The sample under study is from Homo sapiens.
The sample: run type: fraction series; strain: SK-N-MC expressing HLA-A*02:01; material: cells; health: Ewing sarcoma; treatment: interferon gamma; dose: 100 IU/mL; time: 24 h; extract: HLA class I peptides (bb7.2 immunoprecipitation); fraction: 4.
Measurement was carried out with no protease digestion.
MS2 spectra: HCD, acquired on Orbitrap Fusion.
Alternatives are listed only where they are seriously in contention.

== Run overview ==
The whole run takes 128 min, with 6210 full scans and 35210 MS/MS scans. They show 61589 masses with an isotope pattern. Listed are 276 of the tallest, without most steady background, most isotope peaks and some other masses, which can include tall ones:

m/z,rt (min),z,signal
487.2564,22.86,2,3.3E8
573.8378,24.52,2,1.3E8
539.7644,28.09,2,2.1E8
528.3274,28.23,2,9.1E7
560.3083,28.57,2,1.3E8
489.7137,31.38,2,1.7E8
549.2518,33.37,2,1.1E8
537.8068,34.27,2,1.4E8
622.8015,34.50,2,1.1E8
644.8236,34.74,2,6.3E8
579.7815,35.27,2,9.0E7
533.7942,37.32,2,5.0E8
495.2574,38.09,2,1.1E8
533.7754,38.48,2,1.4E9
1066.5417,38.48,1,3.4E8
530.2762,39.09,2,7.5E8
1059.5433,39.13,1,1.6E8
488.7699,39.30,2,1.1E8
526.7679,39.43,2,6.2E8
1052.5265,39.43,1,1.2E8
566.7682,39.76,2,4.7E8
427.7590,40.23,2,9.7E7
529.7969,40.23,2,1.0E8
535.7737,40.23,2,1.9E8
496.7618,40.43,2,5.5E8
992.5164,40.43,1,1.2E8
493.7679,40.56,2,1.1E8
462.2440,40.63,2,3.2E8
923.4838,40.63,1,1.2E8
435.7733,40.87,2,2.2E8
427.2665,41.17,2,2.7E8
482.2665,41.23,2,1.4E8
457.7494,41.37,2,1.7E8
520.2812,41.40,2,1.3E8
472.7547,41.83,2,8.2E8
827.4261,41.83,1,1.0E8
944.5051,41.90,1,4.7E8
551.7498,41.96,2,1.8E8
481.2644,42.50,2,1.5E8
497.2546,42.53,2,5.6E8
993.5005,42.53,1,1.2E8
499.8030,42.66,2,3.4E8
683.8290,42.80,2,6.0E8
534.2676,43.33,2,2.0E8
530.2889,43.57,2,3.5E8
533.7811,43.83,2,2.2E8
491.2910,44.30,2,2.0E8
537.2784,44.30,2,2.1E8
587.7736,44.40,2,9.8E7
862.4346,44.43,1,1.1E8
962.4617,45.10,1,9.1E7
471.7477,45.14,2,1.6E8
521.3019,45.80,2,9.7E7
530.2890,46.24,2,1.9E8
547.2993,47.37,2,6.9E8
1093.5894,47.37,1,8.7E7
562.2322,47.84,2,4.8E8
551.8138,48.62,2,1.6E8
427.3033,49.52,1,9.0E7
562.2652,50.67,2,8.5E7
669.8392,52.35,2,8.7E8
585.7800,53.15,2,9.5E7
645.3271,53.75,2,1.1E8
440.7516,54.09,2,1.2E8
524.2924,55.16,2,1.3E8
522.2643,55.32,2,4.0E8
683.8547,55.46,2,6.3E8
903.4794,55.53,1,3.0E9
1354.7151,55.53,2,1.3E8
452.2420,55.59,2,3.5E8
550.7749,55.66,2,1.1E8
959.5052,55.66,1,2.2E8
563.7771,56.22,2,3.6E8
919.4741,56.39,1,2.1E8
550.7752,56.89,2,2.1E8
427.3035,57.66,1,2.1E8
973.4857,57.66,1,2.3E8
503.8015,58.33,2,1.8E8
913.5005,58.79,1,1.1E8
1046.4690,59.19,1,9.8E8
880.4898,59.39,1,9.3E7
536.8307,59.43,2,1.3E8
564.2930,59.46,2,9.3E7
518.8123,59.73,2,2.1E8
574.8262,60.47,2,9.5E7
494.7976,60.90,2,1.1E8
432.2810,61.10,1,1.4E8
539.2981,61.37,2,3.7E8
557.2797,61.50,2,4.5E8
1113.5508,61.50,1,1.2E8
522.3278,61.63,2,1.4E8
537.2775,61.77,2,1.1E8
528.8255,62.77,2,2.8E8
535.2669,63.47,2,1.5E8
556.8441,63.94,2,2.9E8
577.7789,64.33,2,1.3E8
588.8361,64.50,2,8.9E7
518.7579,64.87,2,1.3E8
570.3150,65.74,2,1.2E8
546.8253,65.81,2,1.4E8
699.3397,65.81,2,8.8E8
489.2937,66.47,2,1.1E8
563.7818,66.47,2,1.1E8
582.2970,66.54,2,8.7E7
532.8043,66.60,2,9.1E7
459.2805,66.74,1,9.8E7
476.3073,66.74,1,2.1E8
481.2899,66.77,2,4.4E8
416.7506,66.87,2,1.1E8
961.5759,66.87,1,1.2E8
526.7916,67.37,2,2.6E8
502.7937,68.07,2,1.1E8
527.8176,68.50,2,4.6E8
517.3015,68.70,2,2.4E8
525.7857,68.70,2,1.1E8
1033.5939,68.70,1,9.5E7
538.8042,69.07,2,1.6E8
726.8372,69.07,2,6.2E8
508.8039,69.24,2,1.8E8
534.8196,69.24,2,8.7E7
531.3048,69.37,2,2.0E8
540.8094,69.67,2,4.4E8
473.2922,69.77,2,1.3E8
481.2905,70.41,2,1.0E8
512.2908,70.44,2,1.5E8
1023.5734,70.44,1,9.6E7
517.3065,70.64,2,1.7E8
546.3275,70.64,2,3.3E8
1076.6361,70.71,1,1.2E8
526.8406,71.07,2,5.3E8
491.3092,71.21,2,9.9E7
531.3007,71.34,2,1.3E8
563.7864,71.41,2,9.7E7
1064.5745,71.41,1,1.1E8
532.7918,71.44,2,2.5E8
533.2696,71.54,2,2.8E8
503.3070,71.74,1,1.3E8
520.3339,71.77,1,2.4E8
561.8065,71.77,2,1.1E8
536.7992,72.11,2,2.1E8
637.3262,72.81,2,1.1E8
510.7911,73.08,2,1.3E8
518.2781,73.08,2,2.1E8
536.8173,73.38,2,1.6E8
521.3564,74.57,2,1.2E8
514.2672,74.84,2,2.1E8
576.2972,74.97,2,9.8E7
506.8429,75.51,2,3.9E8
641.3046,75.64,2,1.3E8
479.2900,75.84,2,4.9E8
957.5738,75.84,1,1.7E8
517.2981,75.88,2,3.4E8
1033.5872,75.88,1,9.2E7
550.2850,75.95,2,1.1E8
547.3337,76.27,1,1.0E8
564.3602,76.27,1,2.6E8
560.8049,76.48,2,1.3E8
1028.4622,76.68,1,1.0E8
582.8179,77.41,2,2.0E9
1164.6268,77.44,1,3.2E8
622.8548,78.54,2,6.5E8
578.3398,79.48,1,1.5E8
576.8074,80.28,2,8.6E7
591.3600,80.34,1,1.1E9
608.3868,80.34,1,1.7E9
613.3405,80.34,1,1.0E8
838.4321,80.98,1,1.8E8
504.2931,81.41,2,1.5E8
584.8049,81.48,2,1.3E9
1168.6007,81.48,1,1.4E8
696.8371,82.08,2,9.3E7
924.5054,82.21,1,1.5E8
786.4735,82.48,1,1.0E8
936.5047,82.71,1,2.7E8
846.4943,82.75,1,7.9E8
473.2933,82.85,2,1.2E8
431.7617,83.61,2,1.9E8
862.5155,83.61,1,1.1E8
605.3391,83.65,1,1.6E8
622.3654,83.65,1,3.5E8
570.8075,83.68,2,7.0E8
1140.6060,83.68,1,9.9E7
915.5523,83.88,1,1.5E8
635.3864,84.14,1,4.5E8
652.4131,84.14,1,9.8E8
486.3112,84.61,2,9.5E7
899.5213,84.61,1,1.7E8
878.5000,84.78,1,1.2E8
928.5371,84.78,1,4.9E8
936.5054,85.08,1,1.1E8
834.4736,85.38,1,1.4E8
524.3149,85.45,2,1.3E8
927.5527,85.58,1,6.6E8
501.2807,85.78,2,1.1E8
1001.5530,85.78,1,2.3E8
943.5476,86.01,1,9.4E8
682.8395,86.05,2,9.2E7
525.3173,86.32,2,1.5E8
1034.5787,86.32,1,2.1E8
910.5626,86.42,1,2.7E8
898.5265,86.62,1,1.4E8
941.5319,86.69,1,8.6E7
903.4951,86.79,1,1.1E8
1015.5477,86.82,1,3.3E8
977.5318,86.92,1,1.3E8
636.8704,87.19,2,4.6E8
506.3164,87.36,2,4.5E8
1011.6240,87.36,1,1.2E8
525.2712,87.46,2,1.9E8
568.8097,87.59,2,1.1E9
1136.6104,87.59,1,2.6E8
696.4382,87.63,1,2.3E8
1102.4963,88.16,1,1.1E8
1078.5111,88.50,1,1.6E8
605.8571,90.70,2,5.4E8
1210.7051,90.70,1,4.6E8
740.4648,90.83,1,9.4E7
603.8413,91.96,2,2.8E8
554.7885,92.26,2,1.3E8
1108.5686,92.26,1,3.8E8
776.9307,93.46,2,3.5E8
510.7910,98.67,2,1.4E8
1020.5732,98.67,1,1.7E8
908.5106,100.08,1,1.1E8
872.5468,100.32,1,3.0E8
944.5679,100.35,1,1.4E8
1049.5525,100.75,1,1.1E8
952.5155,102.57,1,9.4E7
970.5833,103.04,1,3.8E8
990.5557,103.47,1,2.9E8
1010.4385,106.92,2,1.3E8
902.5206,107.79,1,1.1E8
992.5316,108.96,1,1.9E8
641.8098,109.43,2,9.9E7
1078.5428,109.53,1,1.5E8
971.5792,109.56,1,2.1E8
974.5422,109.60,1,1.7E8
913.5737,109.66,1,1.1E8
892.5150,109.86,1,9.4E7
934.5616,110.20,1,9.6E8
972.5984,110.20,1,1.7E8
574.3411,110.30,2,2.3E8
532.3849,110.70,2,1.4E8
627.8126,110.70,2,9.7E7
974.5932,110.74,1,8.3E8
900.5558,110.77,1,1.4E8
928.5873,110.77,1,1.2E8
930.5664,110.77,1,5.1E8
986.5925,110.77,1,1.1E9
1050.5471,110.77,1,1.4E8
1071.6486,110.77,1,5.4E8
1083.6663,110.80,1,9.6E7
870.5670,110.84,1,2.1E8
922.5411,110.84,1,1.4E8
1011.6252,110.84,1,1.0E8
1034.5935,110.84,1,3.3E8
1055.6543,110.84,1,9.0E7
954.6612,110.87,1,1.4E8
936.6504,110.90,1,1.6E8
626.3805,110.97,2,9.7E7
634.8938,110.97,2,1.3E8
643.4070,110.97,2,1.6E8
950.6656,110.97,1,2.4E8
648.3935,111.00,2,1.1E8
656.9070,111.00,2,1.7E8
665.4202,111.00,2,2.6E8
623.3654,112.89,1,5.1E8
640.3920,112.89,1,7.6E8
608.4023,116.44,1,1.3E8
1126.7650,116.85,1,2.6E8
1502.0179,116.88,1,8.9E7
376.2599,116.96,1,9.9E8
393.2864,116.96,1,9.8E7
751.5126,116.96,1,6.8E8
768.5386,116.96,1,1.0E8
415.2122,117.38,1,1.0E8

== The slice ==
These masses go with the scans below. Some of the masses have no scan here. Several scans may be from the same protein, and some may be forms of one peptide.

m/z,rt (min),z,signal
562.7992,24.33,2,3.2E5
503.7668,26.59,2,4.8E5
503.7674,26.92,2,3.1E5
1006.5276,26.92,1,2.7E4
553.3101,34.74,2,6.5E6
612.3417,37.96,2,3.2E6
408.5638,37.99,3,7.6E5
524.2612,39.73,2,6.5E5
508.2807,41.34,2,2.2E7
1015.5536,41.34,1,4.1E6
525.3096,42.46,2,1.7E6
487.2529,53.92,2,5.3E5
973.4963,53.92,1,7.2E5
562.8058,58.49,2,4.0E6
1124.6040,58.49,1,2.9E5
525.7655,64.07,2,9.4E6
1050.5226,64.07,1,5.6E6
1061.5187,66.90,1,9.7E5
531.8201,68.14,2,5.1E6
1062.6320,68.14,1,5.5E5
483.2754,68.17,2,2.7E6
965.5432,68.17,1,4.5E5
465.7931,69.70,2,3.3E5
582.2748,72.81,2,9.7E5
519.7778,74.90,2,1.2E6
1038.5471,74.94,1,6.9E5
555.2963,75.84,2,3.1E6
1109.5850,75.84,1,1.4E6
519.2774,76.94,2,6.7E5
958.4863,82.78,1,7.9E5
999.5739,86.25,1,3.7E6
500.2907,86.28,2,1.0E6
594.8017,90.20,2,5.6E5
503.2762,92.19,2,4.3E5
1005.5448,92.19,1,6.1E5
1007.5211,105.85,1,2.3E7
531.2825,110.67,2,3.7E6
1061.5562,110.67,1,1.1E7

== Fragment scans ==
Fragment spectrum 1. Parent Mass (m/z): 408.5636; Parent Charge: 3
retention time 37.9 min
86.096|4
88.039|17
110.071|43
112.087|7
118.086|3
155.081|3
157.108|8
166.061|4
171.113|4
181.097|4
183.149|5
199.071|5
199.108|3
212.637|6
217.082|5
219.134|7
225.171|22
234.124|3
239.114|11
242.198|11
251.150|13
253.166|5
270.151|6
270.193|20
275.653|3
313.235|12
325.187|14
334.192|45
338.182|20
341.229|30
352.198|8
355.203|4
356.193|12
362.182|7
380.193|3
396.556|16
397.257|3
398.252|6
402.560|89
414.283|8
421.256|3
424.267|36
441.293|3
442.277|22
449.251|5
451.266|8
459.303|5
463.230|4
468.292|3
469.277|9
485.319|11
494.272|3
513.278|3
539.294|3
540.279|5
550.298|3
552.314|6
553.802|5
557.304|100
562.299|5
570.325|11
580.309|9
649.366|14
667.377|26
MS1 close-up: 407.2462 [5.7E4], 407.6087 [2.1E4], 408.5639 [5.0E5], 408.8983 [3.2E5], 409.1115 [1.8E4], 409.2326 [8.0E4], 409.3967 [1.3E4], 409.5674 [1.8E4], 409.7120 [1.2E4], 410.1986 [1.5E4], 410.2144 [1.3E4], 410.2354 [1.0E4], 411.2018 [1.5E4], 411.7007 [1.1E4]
Ions assigned: 118.086: y1; 219.134: y2; 356.193: y3; 469.277: y4; 570.325: y5; 667.377: y6; 334.192: y6++; 270.193: b2; 341.229: b3; 442.277: b4; 557.304: b5; 553.802: b10++; 338.182: y3-H2O; 451.266: y4-H2O; 552.314: y5-H2O; 649.366: y6-H2O; 325.187: y6-H2O++; 253.166: b2-NH3; 424.267: b4-H2O; 212.637: b4-H2O++; 539.294: b5-H2O; 540.279: b5-NH3; 270.151: b5-H2O++; 494.272: b9-H2O++; 242.198: a2; 313.235: a3; 414.283: a4; 402.560: precursor-H2O+++; 171.113: int. PT-CO; 181.097: int. PT-H2O; 199.071: int. TD-H2O; 199.108: int. PT; 217.082: int. TD; 239.114: int. HT; 251.150: int. IH; 352.198: int. TIH; 449.251: int. PTIH; 550.298: int. PTIHT; 86.096: immonium L/I; 88.039: immonium D; 110.071: immonium H; 112.087: immonium R-NH3
Putative IDs: {"RIATDPTIHTV": "99%"}
Protein: Alpha-1,2-mannosyltransferase ALG9 (ALG9, Q9H6U8)

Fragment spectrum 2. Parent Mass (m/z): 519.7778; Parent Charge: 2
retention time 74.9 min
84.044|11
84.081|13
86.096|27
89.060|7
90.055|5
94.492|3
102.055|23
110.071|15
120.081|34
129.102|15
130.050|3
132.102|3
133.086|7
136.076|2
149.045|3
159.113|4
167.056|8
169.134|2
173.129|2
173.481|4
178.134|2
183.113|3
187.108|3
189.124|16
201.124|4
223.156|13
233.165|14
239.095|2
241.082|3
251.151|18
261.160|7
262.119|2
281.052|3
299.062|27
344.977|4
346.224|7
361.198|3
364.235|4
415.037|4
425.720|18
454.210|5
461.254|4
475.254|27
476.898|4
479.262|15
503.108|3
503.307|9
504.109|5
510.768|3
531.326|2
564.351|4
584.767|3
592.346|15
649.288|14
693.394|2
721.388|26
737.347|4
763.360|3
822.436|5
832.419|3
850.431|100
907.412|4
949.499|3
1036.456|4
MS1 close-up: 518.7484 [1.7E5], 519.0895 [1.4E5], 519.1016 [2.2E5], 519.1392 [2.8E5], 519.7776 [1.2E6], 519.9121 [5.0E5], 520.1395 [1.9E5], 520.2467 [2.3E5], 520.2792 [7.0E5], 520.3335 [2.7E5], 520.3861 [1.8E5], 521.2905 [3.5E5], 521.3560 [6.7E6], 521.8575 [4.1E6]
Ions assigned: 90.055: y1; 189.124: y2; 251.151: b2; 364.235: b3; 479.262: b4; 592.346: b5; 721.388: b6; 361.198: b6++; 850.431: b7; 425.720: b7++; 949.499: b8; 475.254: b8++; 346.224: b3-H2O; 461.254: b4-H2O; 832.419: b7-H2O; 223.156: a2; 564.351: a5; 693.394: a6; 822.436: a7; 510.768: precursor-H2O++; 84.044: immonium E-H2O; 86.096: immonium L/I; 102.055: immonium E; 110.071: immonium H
Putative IDs: {"HLLDLEEVA": "99%"}
Protein: Paired mesoderm homeobox protein 2 (PRRX2, Q99811)

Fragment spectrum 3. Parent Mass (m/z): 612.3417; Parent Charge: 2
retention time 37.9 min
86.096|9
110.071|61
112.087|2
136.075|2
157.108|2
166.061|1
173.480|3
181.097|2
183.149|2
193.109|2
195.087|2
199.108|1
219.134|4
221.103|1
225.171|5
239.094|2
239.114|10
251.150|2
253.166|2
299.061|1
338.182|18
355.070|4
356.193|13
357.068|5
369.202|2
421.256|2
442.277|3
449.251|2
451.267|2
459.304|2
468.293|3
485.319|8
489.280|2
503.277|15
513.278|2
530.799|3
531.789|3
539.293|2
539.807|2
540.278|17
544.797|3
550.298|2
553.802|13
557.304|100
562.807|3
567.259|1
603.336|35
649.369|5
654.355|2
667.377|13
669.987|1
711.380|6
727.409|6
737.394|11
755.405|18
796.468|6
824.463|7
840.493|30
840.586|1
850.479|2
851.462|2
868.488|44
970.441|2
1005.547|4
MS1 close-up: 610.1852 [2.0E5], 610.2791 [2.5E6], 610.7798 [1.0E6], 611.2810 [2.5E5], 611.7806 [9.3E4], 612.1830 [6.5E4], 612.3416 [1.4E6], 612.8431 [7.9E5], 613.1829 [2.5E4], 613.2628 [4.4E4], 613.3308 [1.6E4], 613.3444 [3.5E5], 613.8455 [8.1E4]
The same neutral mass as scan 1, in a different charge state and at about the same time. Shared peaks include scan 1's b4, b5, b10++, y2, y3 and y6.
Ions assigned: 219.134: y2; 356.193: y3; 667.377: y6; 442.277: b4; 557.304: b5; 654.355: b6; 755.405: b7; 868.488: b8; 1005.547: b9; 503.277: b9++; 553.802: b10++; 338.182: y3-H2O; 451.267: y4-H2O; 649.369: y6-H2O; 253.166: b2-NH3; 539.293: b5-H2O; 540.278: b5-NH3; 737.394: b7-H2O; 369.202: b7-H2O++; 850.479: b8-H2O; 851.462: b8-NH3; 544.797: b10-H2O++; 727.409: a7; 840.493: a8; 603.336: precursor-H2O++; 181.097: int. PT-H2O; 199.108: int. PT; 221.103: int. HT-H2O; 239.114: int. HT; 251.150: int. IH; 449.251: int. PTIH; 550.298: int. PTIHT; 86.096: immonium L/I; 110.071: immonium H; 112.087: immonium R-NH3
Putative IDs: {"RIATDPTIHTV": "99%"}
Protein: Alpha-1,2-mannosyltransferase ALG9 (ALG9, Q9H6U8)

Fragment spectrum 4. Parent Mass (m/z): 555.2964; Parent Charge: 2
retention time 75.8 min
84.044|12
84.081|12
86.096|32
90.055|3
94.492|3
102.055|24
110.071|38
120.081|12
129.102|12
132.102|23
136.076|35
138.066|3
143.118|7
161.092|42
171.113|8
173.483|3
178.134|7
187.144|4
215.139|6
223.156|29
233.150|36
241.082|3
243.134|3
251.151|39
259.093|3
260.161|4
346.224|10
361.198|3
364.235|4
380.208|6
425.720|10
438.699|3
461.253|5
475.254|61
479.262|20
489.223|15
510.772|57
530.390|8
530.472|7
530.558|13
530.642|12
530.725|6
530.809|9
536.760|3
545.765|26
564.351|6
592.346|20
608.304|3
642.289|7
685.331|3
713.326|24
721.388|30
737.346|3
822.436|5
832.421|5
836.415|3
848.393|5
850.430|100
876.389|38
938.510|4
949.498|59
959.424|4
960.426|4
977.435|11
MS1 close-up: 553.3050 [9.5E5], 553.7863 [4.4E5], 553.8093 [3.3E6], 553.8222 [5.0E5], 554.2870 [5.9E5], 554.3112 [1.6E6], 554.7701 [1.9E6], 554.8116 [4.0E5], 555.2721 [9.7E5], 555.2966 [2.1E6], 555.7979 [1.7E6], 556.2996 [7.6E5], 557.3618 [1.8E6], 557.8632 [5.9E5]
Compared with scan 2, this peptide measures about 71.04 Da heavier. Shared peaks include that scan's b5, b6, b6++, b7, b7++, b8, b8++ and y1. Moved by the same mass: scan 2's y2 to 260.161 (y3 here).
Ions assigned: 90.055: y1; 161.092: y2; 260.161: y3; 251.151: b2; 364.235: b3; 479.262: b4; 592.346: b5; 721.388: b6; 361.198: b6++; 850.430: b7; 425.720: b7++; 949.498: b8; 475.254: b8++; 510.772: b9++; 346.224: b3-H2O; 461.253: b4-H2O; 832.421: b7-H2O; 223.156: a2; 564.351: a5; 822.436: a7; 143.118: int. VA-CO; 171.113: int. VA; 215.139: int. LE-CO; 241.082: int. EE-H2O; 243.134: int. LE; 259.093: int. EE; 84.044: immonium E-H2O; 86.096: immonium L/I; 102.055: immonium E; 110.071: immonium H
Putative IDs: {"HLLDLEEVAA": "99%"}
Protein: Paired mesoderm homeobox protein 2 (PRRX2, Q99811)

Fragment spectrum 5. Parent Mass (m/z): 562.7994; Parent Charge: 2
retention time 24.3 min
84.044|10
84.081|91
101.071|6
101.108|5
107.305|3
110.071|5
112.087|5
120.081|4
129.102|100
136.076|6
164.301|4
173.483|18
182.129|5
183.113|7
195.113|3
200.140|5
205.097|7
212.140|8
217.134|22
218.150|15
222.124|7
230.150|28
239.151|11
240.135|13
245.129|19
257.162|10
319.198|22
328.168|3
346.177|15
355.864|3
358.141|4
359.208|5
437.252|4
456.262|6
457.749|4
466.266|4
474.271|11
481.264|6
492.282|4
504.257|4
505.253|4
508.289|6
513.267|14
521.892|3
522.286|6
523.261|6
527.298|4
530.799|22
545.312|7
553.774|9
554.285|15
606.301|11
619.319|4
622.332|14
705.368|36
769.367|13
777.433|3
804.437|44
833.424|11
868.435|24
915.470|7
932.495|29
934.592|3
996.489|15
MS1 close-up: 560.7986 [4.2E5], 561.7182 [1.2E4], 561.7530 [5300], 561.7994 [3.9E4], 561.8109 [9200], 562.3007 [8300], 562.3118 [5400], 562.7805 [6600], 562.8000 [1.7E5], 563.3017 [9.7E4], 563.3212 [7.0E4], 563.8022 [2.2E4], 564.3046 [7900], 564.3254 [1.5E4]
Ions assigned: 437.252: y3; 508.289: y4; 622.332: y5; 769.367: y6; 868.435: y7; 996.489: y8; 257.162: b2; 504.257: b8++; 705.368: y6-CH4SO; 804.437: y7-CH4SO; 932.495: y8-CH4SO; 239.151: b2-H2O; 240.135: b2-NH3; 101.108: a1; 530.799: precursor-CH4SO++; 554.285: precursor-NH3++; 84.044: immonium Q-NH3; 84.081: immonium K-NH3; 101.071: immonium Q; 112.087: immonium R-NH3; 136.076: immonium Y
Putative IDs: {"KQVM[Oxidation]NAYRV": "99%"}
Protein: BOS complex subunit NCLN (NCLN, Q969V3)

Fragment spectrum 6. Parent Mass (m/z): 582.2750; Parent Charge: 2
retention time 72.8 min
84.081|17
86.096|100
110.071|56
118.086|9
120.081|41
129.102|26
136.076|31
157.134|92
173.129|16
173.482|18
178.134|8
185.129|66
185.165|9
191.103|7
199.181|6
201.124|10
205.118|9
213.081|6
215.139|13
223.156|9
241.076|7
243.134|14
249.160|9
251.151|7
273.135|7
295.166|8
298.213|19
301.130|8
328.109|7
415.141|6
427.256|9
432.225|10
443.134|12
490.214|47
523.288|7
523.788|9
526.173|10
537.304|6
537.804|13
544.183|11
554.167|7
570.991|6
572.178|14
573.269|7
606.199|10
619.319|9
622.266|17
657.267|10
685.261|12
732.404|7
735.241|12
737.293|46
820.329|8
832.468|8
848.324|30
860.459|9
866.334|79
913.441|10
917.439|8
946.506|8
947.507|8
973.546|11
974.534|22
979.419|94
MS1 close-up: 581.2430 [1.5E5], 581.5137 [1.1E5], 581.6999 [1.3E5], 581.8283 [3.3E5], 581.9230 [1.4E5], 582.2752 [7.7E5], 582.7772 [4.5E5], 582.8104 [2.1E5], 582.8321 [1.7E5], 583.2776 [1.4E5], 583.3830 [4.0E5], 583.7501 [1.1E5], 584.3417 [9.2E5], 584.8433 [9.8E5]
Ions assigned: 295.166: y2; 432.225: y3; 622.266: y5; 737.293: y6; 866.334: y7; 979.419: y8; 490.214: y8++; 185.129: b2; 298.213: b3; 427.256: b4; 848.324: y7-H2O; 157.134: a2; 573.269: precursor-H2O++; 213.081: int. CH-CO; 215.139: int. LE-CO; 241.076: int. CH; 243.134: int. LE; 273.135: int. HY-CO; 301.130: int. HY; 328.109: int. SCH; 443.134: int. DSCH; 86.096: immonium L/I; 110.071: immonium H; 136.076: immonium Y
Putative IDs: {"ALLEDSCHYL": "99%"}
Protein: Transmembrane protein 33 (TMEM33, P57088)

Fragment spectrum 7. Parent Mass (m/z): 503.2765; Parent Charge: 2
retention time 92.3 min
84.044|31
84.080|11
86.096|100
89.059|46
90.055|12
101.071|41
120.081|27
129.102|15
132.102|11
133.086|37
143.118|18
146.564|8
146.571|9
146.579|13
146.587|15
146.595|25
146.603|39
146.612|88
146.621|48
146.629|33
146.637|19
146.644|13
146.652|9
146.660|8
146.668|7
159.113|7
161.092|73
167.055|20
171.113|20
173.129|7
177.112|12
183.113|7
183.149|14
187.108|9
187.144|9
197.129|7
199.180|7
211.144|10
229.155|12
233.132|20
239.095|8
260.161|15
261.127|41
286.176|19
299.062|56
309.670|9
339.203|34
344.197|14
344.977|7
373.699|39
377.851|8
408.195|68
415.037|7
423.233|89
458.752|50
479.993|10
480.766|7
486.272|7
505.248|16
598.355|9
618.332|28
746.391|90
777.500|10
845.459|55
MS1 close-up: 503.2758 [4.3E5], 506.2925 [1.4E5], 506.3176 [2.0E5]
Ions assigned: 90.055: y1; 161.092: y2; 260.161: y3; 598.355: y6; 261.127: b2; 408.195: b3; 505.248: b4; 618.332: b5; 746.391: b6; 845.459: b7; 197.129: b2-CH4SO; 344.197: b3-CH4SO; 233.132: a2; 339.203: int. PLQ; 486.272: int. FPLQ; 84.044: immonium Q-NH3; 86.096: immonium L/I; 101.071: immonium Q; 120.081: immonium F
Putative IDs: {"M[Oxidation]LFPLQVAA": "99%"}
Protein: Centrosome and spindle pole-associated protein 1 (CSPP1, Q1MSJ5)

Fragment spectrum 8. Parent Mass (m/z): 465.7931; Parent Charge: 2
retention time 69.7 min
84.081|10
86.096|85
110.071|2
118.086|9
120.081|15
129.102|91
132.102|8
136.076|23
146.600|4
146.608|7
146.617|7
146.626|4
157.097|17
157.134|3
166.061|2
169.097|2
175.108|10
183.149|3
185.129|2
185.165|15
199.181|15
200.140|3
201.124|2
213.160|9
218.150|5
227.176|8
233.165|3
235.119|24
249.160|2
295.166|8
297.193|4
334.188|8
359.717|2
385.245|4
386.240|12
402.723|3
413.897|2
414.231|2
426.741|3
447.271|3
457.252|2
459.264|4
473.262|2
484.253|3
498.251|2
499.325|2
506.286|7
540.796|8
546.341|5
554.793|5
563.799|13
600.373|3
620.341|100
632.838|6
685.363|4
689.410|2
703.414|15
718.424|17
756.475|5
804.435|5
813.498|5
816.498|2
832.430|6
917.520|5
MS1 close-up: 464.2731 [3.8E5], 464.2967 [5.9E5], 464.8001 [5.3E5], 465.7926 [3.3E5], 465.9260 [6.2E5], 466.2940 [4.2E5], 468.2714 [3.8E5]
Ions assigned: 118.086: y1; 175.108: y2; 385.245: y4; 718.424: y7; 359.717: y7++; 213.160: b2; 447.271: b4; 546.341: b5; 756.475: b7; 813.498: b8; 157.097: y2-H2O; 185.165: a2; 334.188: int. PHV; 86.096: immonium L/I; 110.071: immonium H
Putative IDs: {"VLPHVPLGV": "99%"}
Protein: Lipid droplet-regulating VLDL assembly factor AUP1 (AUP1, Q9Y679)
Probable second peptide in the scan: LLGFIPAKA/2 at m/z 465.30, with 218.150: y2; 227.176: b2; 386.240: y4; 499.325: y5; 703.414: y7; 816.498: y8

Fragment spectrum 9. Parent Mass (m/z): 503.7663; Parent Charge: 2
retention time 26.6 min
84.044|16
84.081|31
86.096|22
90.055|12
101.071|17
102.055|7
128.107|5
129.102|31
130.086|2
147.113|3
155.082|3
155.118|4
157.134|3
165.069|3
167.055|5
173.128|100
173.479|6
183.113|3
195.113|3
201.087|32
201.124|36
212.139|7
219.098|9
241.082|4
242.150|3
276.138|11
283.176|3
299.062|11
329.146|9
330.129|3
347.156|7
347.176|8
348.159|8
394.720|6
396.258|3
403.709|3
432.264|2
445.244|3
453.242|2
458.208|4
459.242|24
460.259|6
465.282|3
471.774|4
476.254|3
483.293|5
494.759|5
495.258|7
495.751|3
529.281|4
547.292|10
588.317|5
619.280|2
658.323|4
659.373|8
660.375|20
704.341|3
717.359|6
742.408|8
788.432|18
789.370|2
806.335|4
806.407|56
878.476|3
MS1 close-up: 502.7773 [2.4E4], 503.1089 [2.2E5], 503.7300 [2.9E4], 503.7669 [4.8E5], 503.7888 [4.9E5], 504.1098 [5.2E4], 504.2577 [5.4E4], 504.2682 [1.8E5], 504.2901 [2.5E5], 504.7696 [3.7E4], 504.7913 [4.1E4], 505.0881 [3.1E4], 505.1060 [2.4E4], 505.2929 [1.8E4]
Ions assigned: 90.055: y1; 219.098: y2; 347.156: y3; 659.373: y6; 806.407: y7; 403.709: y7++; 453.242: y8++; 201.124: b2; 348.159: b3; 476.254: b4; 547.292: b5; 660.375: b6; 788.432: b7; 394.720: b7++; 459.242: b8++; 201.087: y2-H2O; 329.146: y3-H2O; 330.129: y3-NH3; 742.408: y7-CH4SO; 183.113: b2-H2O; 483.293: b5-CH4SO; 529.281: b5-H2O; 173.128: a2; 494.759: precursor-H2O++; 495.258: precursor-NH3++; 242.150: int. IQ; 276.138: int. M[Oxidation]K; 347.176: int. M[Oxidation]KA; 460.259: int. M[Oxidation]KAI; 84.044: immonium E-H2O; 84.081: immonium K-NH3; 86.096: immonium L/I; 101.071: immonium Q; 102.055: immonium E
Putative IDs: {"TVM[Oxidation]KAIQEA": "99%"}
Protein: Transcription factor SOX-6 (SOX6, P35712)

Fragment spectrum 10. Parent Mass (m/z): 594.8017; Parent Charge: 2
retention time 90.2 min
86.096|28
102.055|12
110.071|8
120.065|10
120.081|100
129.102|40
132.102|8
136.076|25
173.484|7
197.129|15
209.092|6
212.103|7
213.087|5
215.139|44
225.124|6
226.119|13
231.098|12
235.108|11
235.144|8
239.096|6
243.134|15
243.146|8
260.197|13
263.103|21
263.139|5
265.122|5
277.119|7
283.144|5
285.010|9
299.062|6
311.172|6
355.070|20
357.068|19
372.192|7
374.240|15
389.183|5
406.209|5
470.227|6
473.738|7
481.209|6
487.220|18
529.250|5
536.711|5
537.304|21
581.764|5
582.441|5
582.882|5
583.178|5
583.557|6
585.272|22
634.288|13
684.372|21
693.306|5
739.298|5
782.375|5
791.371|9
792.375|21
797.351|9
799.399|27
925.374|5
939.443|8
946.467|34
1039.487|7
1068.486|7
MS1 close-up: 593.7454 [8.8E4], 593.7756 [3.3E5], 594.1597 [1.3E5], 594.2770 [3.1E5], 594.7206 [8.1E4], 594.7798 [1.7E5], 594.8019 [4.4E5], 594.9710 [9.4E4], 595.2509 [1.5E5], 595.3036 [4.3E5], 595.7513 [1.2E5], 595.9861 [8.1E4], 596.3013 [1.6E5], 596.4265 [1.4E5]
Ions assigned: 132.102: y1; 260.197: y2; 374.240: y3; 537.304: y4; 684.372: y5; 799.399: y6; 946.467: y7; 473.738: y7++; 243.134: b2; 529.250: b8++; 782.375: y6-NH3; 225.124: b2-H2O; 372.192: b3-H2O; 487.220: b4-H2O; 634.288: b5-H2O; 797.351: b6-H2O; 1039.487: b8-H2O; 102.055: a1; 215.139: a2; 235.108: int. FD-CO; 243.146: int. NK; 263.103: int. FD; 406.209: int. YNK; 86.096: immonium L/I; 120.081: immonium F; 136.076: immonium Y
Putative IDs: {"ELFDFYNKL": "99%"}
Protein: COMM domain-containing protein 10 (COMMD10, Q9Y6G5)

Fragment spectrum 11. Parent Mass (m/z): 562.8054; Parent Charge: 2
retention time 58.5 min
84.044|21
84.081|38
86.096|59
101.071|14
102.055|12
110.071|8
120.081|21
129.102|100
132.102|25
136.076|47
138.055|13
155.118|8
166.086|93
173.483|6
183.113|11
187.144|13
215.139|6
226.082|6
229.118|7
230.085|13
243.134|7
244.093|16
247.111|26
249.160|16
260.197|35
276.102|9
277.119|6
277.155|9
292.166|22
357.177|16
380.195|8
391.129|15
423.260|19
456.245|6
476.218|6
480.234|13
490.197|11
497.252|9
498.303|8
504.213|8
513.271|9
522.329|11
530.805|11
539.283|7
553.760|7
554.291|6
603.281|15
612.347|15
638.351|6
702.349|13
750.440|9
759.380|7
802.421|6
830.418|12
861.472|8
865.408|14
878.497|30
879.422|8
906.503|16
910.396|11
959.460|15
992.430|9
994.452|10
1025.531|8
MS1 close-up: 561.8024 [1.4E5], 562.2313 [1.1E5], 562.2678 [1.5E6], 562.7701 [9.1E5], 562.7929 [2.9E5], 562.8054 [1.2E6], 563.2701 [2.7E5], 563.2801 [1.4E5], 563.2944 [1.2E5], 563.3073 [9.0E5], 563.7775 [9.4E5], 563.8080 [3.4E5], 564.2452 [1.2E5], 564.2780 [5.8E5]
Ions assigned: 132.102: y1; 260.197: y2; 423.260: y3; 522.329: y4; 750.440: y6; 878.497: y7; 1025.531: y8; 513.271: y8++; 247.111: b2; 490.197: b4; 603.281: b5; 702.349: b6; 865.408: b7; 497.252: b8++; 861.472: y7-NH3; 183.113: b2-CH4SO; 539.283: b5-CH4SO; 638.351: b6-CH4SO; 530.805: precursor-CH4SO++; 554.291: precursor-NH3++; 357.177: int. QDI; 391.129: int. M[Oxidation]QD; 456.245: int. QDIV; 504.213: int. M[Oxidation]QDI; 84.044: immonium Q-NH3; 84.081: immonium K-NH3; 86.096: immonium L/I; 101.071: immonium Q; 136.076: immonium Y
Putative IDs: {"VM[Oxidation]QDIVYKL": "99%"}
Protein: Polycomb group RING finger protein 1 (PCGF1, Q9BSM1)

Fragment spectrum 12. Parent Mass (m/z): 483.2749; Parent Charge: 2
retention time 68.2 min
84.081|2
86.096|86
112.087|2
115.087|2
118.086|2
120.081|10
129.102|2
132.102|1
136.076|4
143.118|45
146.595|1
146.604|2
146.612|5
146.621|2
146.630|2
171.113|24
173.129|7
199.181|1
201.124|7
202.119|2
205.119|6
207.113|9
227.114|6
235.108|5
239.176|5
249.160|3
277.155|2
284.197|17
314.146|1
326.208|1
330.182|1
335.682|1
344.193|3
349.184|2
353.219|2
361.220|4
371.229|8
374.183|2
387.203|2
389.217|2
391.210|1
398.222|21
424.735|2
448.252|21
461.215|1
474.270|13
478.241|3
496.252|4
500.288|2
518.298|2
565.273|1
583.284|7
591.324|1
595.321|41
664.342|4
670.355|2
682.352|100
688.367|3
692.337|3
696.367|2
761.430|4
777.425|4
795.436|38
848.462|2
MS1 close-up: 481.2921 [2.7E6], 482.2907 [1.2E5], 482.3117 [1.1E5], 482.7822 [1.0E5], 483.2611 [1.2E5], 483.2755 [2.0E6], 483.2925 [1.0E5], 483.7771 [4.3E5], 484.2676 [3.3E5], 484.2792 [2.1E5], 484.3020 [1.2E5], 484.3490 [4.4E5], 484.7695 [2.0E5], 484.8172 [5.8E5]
Ions assigned: 118.086: y1; 205.119: y2; 361.220: y3; 448.252: y4; 595.321: y5; 682.352: y6; 795.436: y7; 398.222: y7++; 171.113: b2; 284.197: b3; 371.229: b4; 518.298: b5; 761.430: b7; 848.462: b8; 424.735: b8++; 344.193: y3-NH3; 664.342: y6-H2O; 777.425: y7-H2O; 389.217: y7-H2O++; 353.219: b4-H2O; 500.288: b5-H2O; 143.118: a2; 474.270: precursor-H2O++; 173.129: int. LS-CO; 201.124: int. LS; 207.113: int. SF-CO; 235.108: int. SF; 391.210: int. FSR; 478.241: int. SFSR; 86.096: immonium L/I; 112.087: immonium R-NH3; 120.081: immonium F
Putative IDs: {"GLLSFSRSV": "99%"}
Protein: Alpha-1,2-mannosyltransferase ALG9 (ALG9, Q9H6U8)

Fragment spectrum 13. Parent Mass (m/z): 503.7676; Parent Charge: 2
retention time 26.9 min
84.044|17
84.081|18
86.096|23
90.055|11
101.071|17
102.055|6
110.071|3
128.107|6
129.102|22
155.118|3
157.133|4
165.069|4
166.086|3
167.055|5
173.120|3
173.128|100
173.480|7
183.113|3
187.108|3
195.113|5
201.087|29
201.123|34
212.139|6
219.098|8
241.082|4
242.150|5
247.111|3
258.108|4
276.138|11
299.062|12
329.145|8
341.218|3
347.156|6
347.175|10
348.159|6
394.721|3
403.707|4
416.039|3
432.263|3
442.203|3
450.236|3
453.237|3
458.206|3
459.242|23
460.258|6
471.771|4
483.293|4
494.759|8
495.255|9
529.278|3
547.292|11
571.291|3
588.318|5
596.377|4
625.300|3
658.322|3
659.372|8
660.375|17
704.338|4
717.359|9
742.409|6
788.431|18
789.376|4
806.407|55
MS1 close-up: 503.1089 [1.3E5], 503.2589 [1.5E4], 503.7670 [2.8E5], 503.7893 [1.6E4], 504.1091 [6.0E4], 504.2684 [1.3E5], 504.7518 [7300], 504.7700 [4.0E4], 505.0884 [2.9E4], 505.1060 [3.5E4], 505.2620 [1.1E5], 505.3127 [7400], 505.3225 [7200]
Same precursor as scan 9 and at about the same time. The peaks in common include that scan's b8++, y1, y2, y3, y6, y7, y7++ and y8++.
Ions assigned: 90.055: y1; 219.098: y2; 347.156: y3; 659.372: y6; 806.407: y7; 403.707: y7++; 453.237: y8++; 201.123: b2; 348.159: b3; 547.292: b5; 660.375: b6; 788.431: b7; 394.721: b7++; 459.242: b8++; 201.087: y2-H2O; 329.145: y3-H2O; 742.409: y7-CH4SO; 789.376: y7-NH3; 183.113: b2-H2O; 483.293: b5-CH4SO; 529.278: b5-H2O; 596.377: b6-CH4SO; 450.236: b8-H2O++; 173.128: a2; 494.759: precursor-H2O++; 495.255: precursor-NH3++; 242.150: int. IQ; 247.111: int. VM[Oxidation]; 258.108: int. QE; 276.138: int. M[Oxidation]K; 347.175: int. M[Oxidation]KA; 460.258: int. M[Oxidation]KAI; 84.044: immonium E-H2O; 84.081: immonium K-NH3; 86.096: immonium L/I; 101.071: immonium Q; 102.055: immonium E
Putative IDs: {"TVM[Oxidation]KAIQEA": "99%"}
Protein: Transcription factor SOX-6 (SOX6, P35712)

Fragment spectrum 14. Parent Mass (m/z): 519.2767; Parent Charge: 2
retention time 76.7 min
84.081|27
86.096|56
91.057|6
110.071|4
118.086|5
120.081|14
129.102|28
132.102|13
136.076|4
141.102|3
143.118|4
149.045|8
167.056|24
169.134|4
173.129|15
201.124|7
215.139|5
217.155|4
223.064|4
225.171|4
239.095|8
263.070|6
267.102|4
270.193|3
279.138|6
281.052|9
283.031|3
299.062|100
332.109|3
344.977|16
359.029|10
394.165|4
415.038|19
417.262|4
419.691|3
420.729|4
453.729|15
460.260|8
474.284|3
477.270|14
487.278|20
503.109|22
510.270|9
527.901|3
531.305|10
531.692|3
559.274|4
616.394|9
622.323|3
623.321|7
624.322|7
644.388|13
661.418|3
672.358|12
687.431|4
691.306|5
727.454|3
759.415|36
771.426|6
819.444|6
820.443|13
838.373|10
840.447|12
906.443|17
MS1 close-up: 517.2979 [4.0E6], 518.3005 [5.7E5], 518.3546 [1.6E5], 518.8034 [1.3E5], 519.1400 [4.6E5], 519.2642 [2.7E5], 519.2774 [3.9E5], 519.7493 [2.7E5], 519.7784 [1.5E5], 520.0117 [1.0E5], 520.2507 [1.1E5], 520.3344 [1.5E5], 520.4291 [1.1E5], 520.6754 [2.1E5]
Ions assigned: 132.102: y1; 279.138: y2; 394.165: y3; 270.193: b2; 417.262: b3; 474.284: b4; 531.305: b5; 644.388: b6; 759.415: b7; 906.443: b8; 453.729: b8++; 215.139: y2-CH4SO; 616.394: a6; 487.278: precursor-CH4SO++; 510.270: precursor-H2O++; 86.096: immonium L/I; 120.081: immonium F
Putative IDs: {"RIFGGLDM[Oxidation]L": "99%"}
Protein: Acidic leucine-rich nuclear phosphoprotein 32 family member B (ANP32B, Q92688)

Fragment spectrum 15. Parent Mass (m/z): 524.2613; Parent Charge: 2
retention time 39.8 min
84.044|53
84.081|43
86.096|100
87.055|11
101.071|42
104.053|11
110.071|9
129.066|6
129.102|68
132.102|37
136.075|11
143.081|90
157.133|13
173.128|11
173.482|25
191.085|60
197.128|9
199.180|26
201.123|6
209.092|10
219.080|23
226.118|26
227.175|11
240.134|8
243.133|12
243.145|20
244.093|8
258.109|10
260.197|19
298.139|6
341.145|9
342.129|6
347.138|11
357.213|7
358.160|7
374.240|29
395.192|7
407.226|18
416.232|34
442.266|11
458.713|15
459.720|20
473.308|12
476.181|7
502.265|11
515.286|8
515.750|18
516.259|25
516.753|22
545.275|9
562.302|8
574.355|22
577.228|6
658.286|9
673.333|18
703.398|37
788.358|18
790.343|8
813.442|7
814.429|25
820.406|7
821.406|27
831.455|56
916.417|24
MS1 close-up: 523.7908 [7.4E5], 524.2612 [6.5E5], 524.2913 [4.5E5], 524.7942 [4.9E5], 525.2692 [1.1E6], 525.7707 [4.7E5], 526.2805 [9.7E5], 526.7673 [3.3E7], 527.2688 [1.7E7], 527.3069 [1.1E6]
Ions assigned: 132.102: y1; 442.266: b4; 545.275: b5; 673.333: b6; 788.358: b7; 916.417: b8; 458.713: b8++; 243.133: y2-NH3; 358.160: y3-NH3; 515.750: precursor-NH3++; 84.044: immonium E-H2O; 84.081: immonium K-NH3; 86.096: immonium L/I; 101.071: immonium Q
Putative IDs: {"KLAECQDQL": "99%"}
Protein: Outer dense fiber protein 2 (ODF2, Q5BJF6)

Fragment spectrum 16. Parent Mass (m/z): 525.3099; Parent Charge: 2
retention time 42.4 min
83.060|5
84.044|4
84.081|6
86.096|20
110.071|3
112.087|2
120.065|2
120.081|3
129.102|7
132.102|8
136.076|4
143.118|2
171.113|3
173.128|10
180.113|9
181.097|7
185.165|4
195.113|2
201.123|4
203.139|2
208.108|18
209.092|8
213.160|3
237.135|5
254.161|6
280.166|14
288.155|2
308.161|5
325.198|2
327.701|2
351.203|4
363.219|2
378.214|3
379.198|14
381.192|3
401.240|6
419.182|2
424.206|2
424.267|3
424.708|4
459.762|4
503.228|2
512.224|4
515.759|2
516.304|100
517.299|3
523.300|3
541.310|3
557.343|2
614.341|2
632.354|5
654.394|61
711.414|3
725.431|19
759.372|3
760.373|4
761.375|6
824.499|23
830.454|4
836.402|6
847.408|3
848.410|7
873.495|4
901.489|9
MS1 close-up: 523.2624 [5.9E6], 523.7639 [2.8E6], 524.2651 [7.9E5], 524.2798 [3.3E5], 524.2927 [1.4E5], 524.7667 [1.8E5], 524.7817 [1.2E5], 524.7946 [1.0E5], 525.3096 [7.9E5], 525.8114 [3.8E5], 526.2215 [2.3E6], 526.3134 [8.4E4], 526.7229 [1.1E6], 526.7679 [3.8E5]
Ions assigned: 132.102: y1; 203.139: y2; 401.240: y4; 557.343: y5; 654.394: y6; 327.701: y6++; 725.431: y7; 363.219: y7++; 824.499: y8; 459.762: b9++; 208.108: b2-H2O; 209.092: b2-NH3; 308.161: b3-NH3; 378.214: b4-H2O; 379.198: b4-NH3; 632.354: b6-NH3; 830.454: b8-NH3; 901.489: b9-NH3; 516.304: precursor-H2O++; 143.118: int. VA-CO; 171.113: int. VA; 254.161: int. PR; 325.198: int. APR; 424.267: int. VAPR; 523.300: int. PRPTA; 84.044: immonium Q-NH3; 86.096: immonium L/I; 112.087: immonium R-NH3
Putative IDs: {"QPVAPRPTAL": "99%"}
Protein: Paired mesoderm homeobox protein 2 (PRRX2, Q99811)

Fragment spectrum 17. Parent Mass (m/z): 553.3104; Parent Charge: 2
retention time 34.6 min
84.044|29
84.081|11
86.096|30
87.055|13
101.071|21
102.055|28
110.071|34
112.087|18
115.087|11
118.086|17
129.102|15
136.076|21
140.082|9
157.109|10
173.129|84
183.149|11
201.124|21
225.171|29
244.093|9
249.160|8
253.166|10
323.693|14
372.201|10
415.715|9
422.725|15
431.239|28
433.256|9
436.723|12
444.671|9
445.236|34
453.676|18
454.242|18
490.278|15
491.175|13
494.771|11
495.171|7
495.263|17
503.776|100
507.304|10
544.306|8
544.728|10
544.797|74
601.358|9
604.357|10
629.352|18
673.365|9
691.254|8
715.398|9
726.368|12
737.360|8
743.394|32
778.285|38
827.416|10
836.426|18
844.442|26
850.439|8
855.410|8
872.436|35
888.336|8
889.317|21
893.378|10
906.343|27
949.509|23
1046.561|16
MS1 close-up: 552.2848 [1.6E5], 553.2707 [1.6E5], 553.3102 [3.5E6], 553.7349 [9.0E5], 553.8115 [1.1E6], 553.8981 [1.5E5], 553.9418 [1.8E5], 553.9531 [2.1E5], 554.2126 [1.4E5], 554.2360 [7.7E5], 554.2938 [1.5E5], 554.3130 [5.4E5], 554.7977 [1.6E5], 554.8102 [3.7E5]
Ions assigned: 118.086: y1; 673.365: y6; 836.426: y7; 949.509: y8; 433.256: b3; 490.278: b4; 323.693: b5++; 445.236: b7++; 494.771: b8++; 253.166: b2-NH3; 629.352: b5-NH3; 743.394: b6-NH3; 372.201: b6-NH3++; 872.436: b7-NH3; 436.723: b7-NH3++; 544.306: precursor-H2O++; 544.797: precursor-NH3++; 84.044: immonium E-H2O; 86.096: immonium L/I; 87.055: immonium N; 102.055: immonium E; 112.087: immonium R-NH3; 136.076: immonium Y
Putative IDs: {"RLYGRNEVV": "99%"}
Protein: Cyclin-dependent kinase 4 inhibitor C (CDKN2C, P42773)

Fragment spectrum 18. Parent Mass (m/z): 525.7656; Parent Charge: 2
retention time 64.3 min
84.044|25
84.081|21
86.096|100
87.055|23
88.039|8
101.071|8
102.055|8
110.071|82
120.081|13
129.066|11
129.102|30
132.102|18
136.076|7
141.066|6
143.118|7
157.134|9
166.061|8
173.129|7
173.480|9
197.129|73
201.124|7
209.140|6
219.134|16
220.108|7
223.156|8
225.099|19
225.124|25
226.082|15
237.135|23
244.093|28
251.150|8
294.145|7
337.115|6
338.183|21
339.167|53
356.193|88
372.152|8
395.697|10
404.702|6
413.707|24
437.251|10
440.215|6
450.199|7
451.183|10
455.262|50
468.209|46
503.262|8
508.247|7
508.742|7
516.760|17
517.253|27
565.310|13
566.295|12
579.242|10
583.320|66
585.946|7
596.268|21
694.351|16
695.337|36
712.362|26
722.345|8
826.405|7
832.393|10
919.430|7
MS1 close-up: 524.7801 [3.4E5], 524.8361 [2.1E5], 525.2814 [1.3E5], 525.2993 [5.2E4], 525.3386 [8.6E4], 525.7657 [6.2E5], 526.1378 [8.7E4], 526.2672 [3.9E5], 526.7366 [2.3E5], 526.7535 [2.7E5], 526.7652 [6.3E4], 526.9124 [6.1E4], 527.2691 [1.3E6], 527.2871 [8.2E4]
Ions assigned: 132.102: y1; 219.134: y2; 356.193: y3; 455.262: y4; 583.320: y5; 712.362: y6; 826.405: y7; 413.707: y7++; 225.124: b2; 339.167: b3; 468.209: b4; 596.268: b5; 695.337: b6; 832.393: b7; 919.430: b8; 201.124: y2-H2O; 338.183: y3-H2O; 437.251: y4-H2O; 565.310: y5-H2O; 566.295: y5-NH3; 694.351: y6-H2O; 404.702: y7-H2O++; 450.199: b4-H2O; 451.183: b4-NH3; 579.242: b5-NH3; 84.044: a1; 197.129: a2; 440.215: a4; 516.760: precursor-H2O++; 517.253: precursor-NH3++; 209.140: int. VH-CO; 225.099: int. HS; 226.082: int. NE-H2O; 237.135: int. VH; 244.093: int. NE; 372.152: int. NEQ; 86.096: immonium L/I; 87.055: immonium N; 101.071: immonium Q; 102.055: immonium E; 110.071: immonium H
Putative IDs: {"[Gln->pyro-Glu]-QLNEQVHSL": "99%"}
Protein: Microtubule-associated protein RP/EB family member 2 (MAPRE2, Q15555)

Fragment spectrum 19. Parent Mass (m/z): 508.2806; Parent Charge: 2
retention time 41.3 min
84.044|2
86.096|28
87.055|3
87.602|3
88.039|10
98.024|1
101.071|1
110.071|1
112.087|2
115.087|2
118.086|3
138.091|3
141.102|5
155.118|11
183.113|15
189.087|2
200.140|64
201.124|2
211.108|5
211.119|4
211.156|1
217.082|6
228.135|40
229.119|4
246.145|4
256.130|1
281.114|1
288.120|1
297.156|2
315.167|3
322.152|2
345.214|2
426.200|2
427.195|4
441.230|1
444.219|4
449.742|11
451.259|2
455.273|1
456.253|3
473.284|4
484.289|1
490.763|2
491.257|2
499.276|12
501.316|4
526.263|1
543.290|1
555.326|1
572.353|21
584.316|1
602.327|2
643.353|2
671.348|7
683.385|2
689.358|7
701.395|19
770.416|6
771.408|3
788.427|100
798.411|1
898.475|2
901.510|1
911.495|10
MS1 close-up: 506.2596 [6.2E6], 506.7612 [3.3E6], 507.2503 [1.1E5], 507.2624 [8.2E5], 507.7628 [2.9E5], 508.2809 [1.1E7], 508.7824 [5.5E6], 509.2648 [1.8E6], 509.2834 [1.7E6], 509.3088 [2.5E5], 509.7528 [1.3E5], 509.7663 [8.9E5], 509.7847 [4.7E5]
Ions assigned: 118.086: y1; 246.145: y2; 345.214: y3; 501.316: y4; 572.353: y5; 701.395: y6; 788.427: y7; 901.510: y8; 451.259: y8++; 228.135: b2; 315.167: b3; 671.348: b6; 770.416: b7; 898.475: b8; 449.742: b8++; 229.119: y2-NH3; 484.289: y4-NH3; 555.326: y5-NH3; 683.385: y6-H2O; 771.408: y7-NH3; 211.108: b2-NH3; 297.156: b3-H2O; 426.200: b4-H2O; 441.230: b8-NH3++; 87.055: a1; 200.140: a2; 643.353: a6; 499.276: precursor-H2O++; 183.113: int. LS-H2O; 189.087: int. SE-CO; 201.124: int. LS; 217.082: int. SE; 288.120: int. SEA; 444.219: int. SEAR; 455.273: int. ARVQ; 84.044: immonium E-H2O; 86.096: immonium L/I; 101.071: immonium Q; 112.087: immonium R-NH3
Putative IDs: {"NLSEARVQV": "99%"}
Protein: Paired mesoderm homeobox protein 2 (PRRX2, Q99811)

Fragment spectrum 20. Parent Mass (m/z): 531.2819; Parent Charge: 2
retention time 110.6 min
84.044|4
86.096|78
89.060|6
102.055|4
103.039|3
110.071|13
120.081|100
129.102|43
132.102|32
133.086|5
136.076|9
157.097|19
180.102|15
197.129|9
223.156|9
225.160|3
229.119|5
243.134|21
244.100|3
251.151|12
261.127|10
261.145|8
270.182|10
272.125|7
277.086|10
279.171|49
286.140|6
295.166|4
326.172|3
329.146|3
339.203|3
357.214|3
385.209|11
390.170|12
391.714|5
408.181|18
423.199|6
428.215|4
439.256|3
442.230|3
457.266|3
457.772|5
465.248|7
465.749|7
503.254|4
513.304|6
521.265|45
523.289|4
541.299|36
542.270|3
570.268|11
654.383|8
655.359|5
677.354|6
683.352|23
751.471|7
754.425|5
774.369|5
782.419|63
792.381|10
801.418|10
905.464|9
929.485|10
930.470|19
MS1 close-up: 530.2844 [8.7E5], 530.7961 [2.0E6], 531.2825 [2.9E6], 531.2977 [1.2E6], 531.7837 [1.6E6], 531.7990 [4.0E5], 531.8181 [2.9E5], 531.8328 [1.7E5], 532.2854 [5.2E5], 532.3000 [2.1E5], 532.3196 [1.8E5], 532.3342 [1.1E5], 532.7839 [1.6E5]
Ions assigned: 132.102: y1; 261.145: y2; 408.181: y3; 521.265: y4; 677.354: y6; 792.381: y7; 905.464: y8; 157.097: b2; 270.182: b3; 385.209: b4; 442.230: b5; 541.299: b6; 654.383: b7; 801.418: b8; 930.470: b9; 243.134: y2-H2O; 390.170: y3-H2O; 457.266: y4-CH4SO; 503.254: y4-H2O; 774.369: y7-H2O; 523.289: b6-H2O; 129.102: a2; 357.214: a4; 513.304: a6; 229.119: int. LD; 261.127: int. LM[Oxidation]; 272.125: int. DGV; 277.086: int. M[Oxidation]E; 286.140: int. LDG; 84.044: immonium E-H2O; 86.096: immonium L/I; 102.055: immonium E
Putative IDs: {"GVLDGVLM[Oxidation]EL": "99%"}
Protein: Malate dehydrogenase, cytoplasmic (MDH1, P40925)

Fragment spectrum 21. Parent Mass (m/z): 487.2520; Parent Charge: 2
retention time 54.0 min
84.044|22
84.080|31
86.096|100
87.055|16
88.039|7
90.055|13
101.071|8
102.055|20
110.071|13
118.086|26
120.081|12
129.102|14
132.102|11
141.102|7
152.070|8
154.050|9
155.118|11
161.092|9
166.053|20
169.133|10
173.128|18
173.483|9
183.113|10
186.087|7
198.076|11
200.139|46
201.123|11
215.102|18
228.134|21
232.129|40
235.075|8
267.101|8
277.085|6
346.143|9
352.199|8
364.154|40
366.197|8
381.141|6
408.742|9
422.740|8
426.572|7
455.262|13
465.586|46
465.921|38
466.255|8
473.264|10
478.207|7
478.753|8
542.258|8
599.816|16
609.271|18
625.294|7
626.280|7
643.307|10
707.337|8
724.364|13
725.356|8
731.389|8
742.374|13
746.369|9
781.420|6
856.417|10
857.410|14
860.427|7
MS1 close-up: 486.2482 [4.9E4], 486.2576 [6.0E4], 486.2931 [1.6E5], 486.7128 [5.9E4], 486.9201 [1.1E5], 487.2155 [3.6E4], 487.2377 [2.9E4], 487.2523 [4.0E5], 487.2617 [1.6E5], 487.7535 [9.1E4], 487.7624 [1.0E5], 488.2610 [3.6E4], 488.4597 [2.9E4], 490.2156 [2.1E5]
Ions assigned: 118.086: y1; 232.129: y2; 746.369: y7; 228.134: b2; 542.258: b5; 643.307: b6; 742.374: b7; 856.417: b8; 215.102: y2-NH3; 625.294: b6-H2O; 626.280: b6-NH3; 724.364: b7-H2O; 87.055: a1; 200.139: a2; 84.044: immonium E-H2O; 86.096: immonium L/I; 102.055: immonium E
Putative IDs: {"NIANETVNV": "99%"}
Protein: HEAT repeat-containing protein 3 (HEATR3, Q7Z4Q2)

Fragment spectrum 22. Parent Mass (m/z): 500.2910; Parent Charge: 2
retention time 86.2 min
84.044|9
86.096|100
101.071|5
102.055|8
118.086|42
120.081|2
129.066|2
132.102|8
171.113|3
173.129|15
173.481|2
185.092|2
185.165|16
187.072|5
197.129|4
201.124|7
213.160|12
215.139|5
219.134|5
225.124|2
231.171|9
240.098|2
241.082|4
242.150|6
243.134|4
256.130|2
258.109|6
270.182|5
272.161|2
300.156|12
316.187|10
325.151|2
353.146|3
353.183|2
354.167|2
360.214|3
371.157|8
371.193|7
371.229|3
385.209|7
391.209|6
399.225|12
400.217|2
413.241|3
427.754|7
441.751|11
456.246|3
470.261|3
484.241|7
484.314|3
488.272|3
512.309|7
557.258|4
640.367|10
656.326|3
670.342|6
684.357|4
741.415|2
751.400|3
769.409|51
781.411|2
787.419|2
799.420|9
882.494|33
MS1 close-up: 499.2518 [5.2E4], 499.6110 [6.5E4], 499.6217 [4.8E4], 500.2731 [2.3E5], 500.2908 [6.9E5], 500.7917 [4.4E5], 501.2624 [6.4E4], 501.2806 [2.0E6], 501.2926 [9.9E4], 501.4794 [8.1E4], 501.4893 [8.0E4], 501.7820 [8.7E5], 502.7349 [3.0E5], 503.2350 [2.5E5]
Ions assigned: 118.086: y1; 231.171: y2; 360.214: y3; 488.272: y4; 787.419: y7; 213.160: b2; 270.182: b3; 399.225: b4; 512.309: b5; 640.367: b6; 769.409: b7; 882.494: b8; 470.261: y4-H2O; 751.400: b7-H2O; 185.165: a2; 371.229: a4; 484.314: a5; 741.415: a7; 171.113: int. LG; 187.072: int. GE; 215.139: int. EI-CO; 225.124: int. EI-H2O; 240.098: int. QE-H2O; 242.150: int. IQ; 243.134: int. EI; 258.109: int. QE; 300.156: int. LGE; 353.183: int. EIQ-H2O; 371.193: int. EIQ; 413.241: int. LGEI; 84.044: immonium E-H2O; 86.096: immonium L/I; 101.071: immonium Q; 102.055: immonium E
Putative IDs: {"VLGEIQEIV": "99%"}
Protein: Coatomer subunit beta' (COPB2, P35606)

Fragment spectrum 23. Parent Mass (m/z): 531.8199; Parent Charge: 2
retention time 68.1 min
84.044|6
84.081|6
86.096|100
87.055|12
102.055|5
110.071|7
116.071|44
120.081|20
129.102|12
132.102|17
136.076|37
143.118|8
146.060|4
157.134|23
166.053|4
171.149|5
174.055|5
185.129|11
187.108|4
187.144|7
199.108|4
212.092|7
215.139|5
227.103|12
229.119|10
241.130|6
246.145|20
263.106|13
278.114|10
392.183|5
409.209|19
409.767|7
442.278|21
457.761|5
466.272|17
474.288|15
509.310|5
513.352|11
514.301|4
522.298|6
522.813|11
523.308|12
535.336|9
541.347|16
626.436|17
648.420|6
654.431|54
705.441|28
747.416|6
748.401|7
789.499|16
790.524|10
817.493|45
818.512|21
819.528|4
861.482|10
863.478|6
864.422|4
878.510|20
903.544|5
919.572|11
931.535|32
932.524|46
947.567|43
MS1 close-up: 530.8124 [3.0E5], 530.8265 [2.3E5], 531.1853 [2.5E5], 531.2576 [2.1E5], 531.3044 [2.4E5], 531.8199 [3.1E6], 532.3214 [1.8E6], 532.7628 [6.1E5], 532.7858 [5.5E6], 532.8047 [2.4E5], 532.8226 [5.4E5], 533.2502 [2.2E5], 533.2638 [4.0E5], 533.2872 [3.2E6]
Ions assigned: 132.102: y1; 246.145: y2; 409.209: y3; 522.298: y4; 878.510: y7; 185.129: b2; 442.278: b4; 541.347: b5; 654.431: b6; 817.493: b7; 931.535: b8; 466.272: b8++; 229.119: y2-NH3; 392.183: y3-NH3; 861.482: y7-NH3; 457.761: b8-NH3++; 157.134: a2; 513.352: a5; 626.436: a6; 789.499: a7; 903.544: a8; 522.813: precursor-H2O++; 523.308: precursor-NH3++; 187.144: int. LT-CO; 215.139: int. LT; 278.114: int. YN; 86.096: immonium L/I; 87.055: immonium N; 136.076: immonium Y
Putative IDs: {"ALTRVIYNL": "99%"}
Protein: BOS complex subunit NCLN (NCLN, Q969V3)

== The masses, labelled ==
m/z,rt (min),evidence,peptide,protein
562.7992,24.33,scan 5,KQVM[Oxidation]NAYRV,NCLN
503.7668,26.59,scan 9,TVM[Oxidation]KAIQEA,SOX6
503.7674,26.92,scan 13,TVM[Oxidation]KAIQEA,SOX6
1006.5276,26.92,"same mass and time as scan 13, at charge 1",TVM[Oxidation]KAIQEA,SOX6
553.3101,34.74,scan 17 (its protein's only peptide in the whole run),RLYGRNEVV,CDKN2C (rests on one peptide)
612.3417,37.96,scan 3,RIATDPTIHTV,ALG9
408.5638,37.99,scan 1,RIATDPTIHTV,ALG9
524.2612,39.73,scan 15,KLAECQDQL,ODF2
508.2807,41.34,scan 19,NLSEARVQV,PRRX2
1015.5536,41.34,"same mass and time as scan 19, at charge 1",NLSEARVQV,PRRX2
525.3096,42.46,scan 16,QPVAPRPTAL,PRRX2
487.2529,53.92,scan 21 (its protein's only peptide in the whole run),NIANETVNV,HEATR3 (rests on one peptide)
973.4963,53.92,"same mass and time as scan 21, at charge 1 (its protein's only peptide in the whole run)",NIANETVNV,HEATR3 (rests on one peptide)
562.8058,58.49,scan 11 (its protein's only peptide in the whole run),VM[Oxidation]QDIVYKL,PCGF1 (rests on one peptide)
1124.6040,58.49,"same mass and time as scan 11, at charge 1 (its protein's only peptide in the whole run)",VM[Oxidation]QDIVYKL,PCGF1 (rests on one peptide)
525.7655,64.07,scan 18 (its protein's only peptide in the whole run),[Gln->pyro-Glu]-QLNEQVHSL,MAPRE2 (rests on one peptide)
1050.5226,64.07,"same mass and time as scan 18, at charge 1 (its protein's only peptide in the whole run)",[Gln->pyro-Glu]-QLNEQVHSL,MAPRE2 (rests on one peptide)
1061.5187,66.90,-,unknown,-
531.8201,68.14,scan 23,ALTRVIYNL,NCLN
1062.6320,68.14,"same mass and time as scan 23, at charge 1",ALTRVIYNL,NCLN
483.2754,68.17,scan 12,GLLSFSRSV,ALG9
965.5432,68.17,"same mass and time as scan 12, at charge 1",GLLSFSRSV,ALG9
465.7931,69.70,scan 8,VLPHVPLGV,AUP1
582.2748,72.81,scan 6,ALLEDSCHYL,TMEM33
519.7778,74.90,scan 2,HLLDLEEVA,PRRX2
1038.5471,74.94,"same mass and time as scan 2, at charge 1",HLLDLEEVA,PRRX2
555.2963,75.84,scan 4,HLLDLEEVAA,PRRX2
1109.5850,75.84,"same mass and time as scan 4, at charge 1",HLLDLEEVAA,PRRX2
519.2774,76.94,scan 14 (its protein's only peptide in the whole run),RIFGGLDM[Oxidation]L,ANP32B (rests on one peptide)
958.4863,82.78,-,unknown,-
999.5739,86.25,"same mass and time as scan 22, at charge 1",VLGEIQEIV,COPB2
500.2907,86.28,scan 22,VLGEIQEIV,COPB2
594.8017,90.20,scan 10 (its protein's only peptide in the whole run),ELFDFYNKL,COMMD10 (rests on one peptide)
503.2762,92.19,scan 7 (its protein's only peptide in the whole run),M[Oxidation]LFPLQVAA,CSPP1 (rests on one peptide)
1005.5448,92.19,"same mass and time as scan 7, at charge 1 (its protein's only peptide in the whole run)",M[Oxidation]LFPLQVAA,CSPP1 (rests on one peptide)
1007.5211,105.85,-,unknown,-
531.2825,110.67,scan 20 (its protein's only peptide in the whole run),GVLDGVLM[Oxidation]EL,MDH1 (rests on one peptide)
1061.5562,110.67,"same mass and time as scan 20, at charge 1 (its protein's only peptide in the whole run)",GVLDGVLM[Oxidation]EL,MDH1 (rests on one peptide)

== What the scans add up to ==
- Scans 1, 3 and 12: 2 peptides of Alpha-1,2-mannosyltransferase ALG9 (ALG9, Q9H6U8). These scans cover residues 422-430 and 448-458 of its 611 residues.
- Scans 2, 4, 16 and 19: 4 peptides of Paired mesoderm homeobox protein 2 (PRRX2, Q99811). These scans cover residues 42-51, 142-150 and 186-195 of its 253 residues.
- Scans 5 and 23: 2 peptides of BOS complex subunit NCLN (NCLN, Q969V3). These scans cover residues 421-429 and 511-519 of its 563 residues.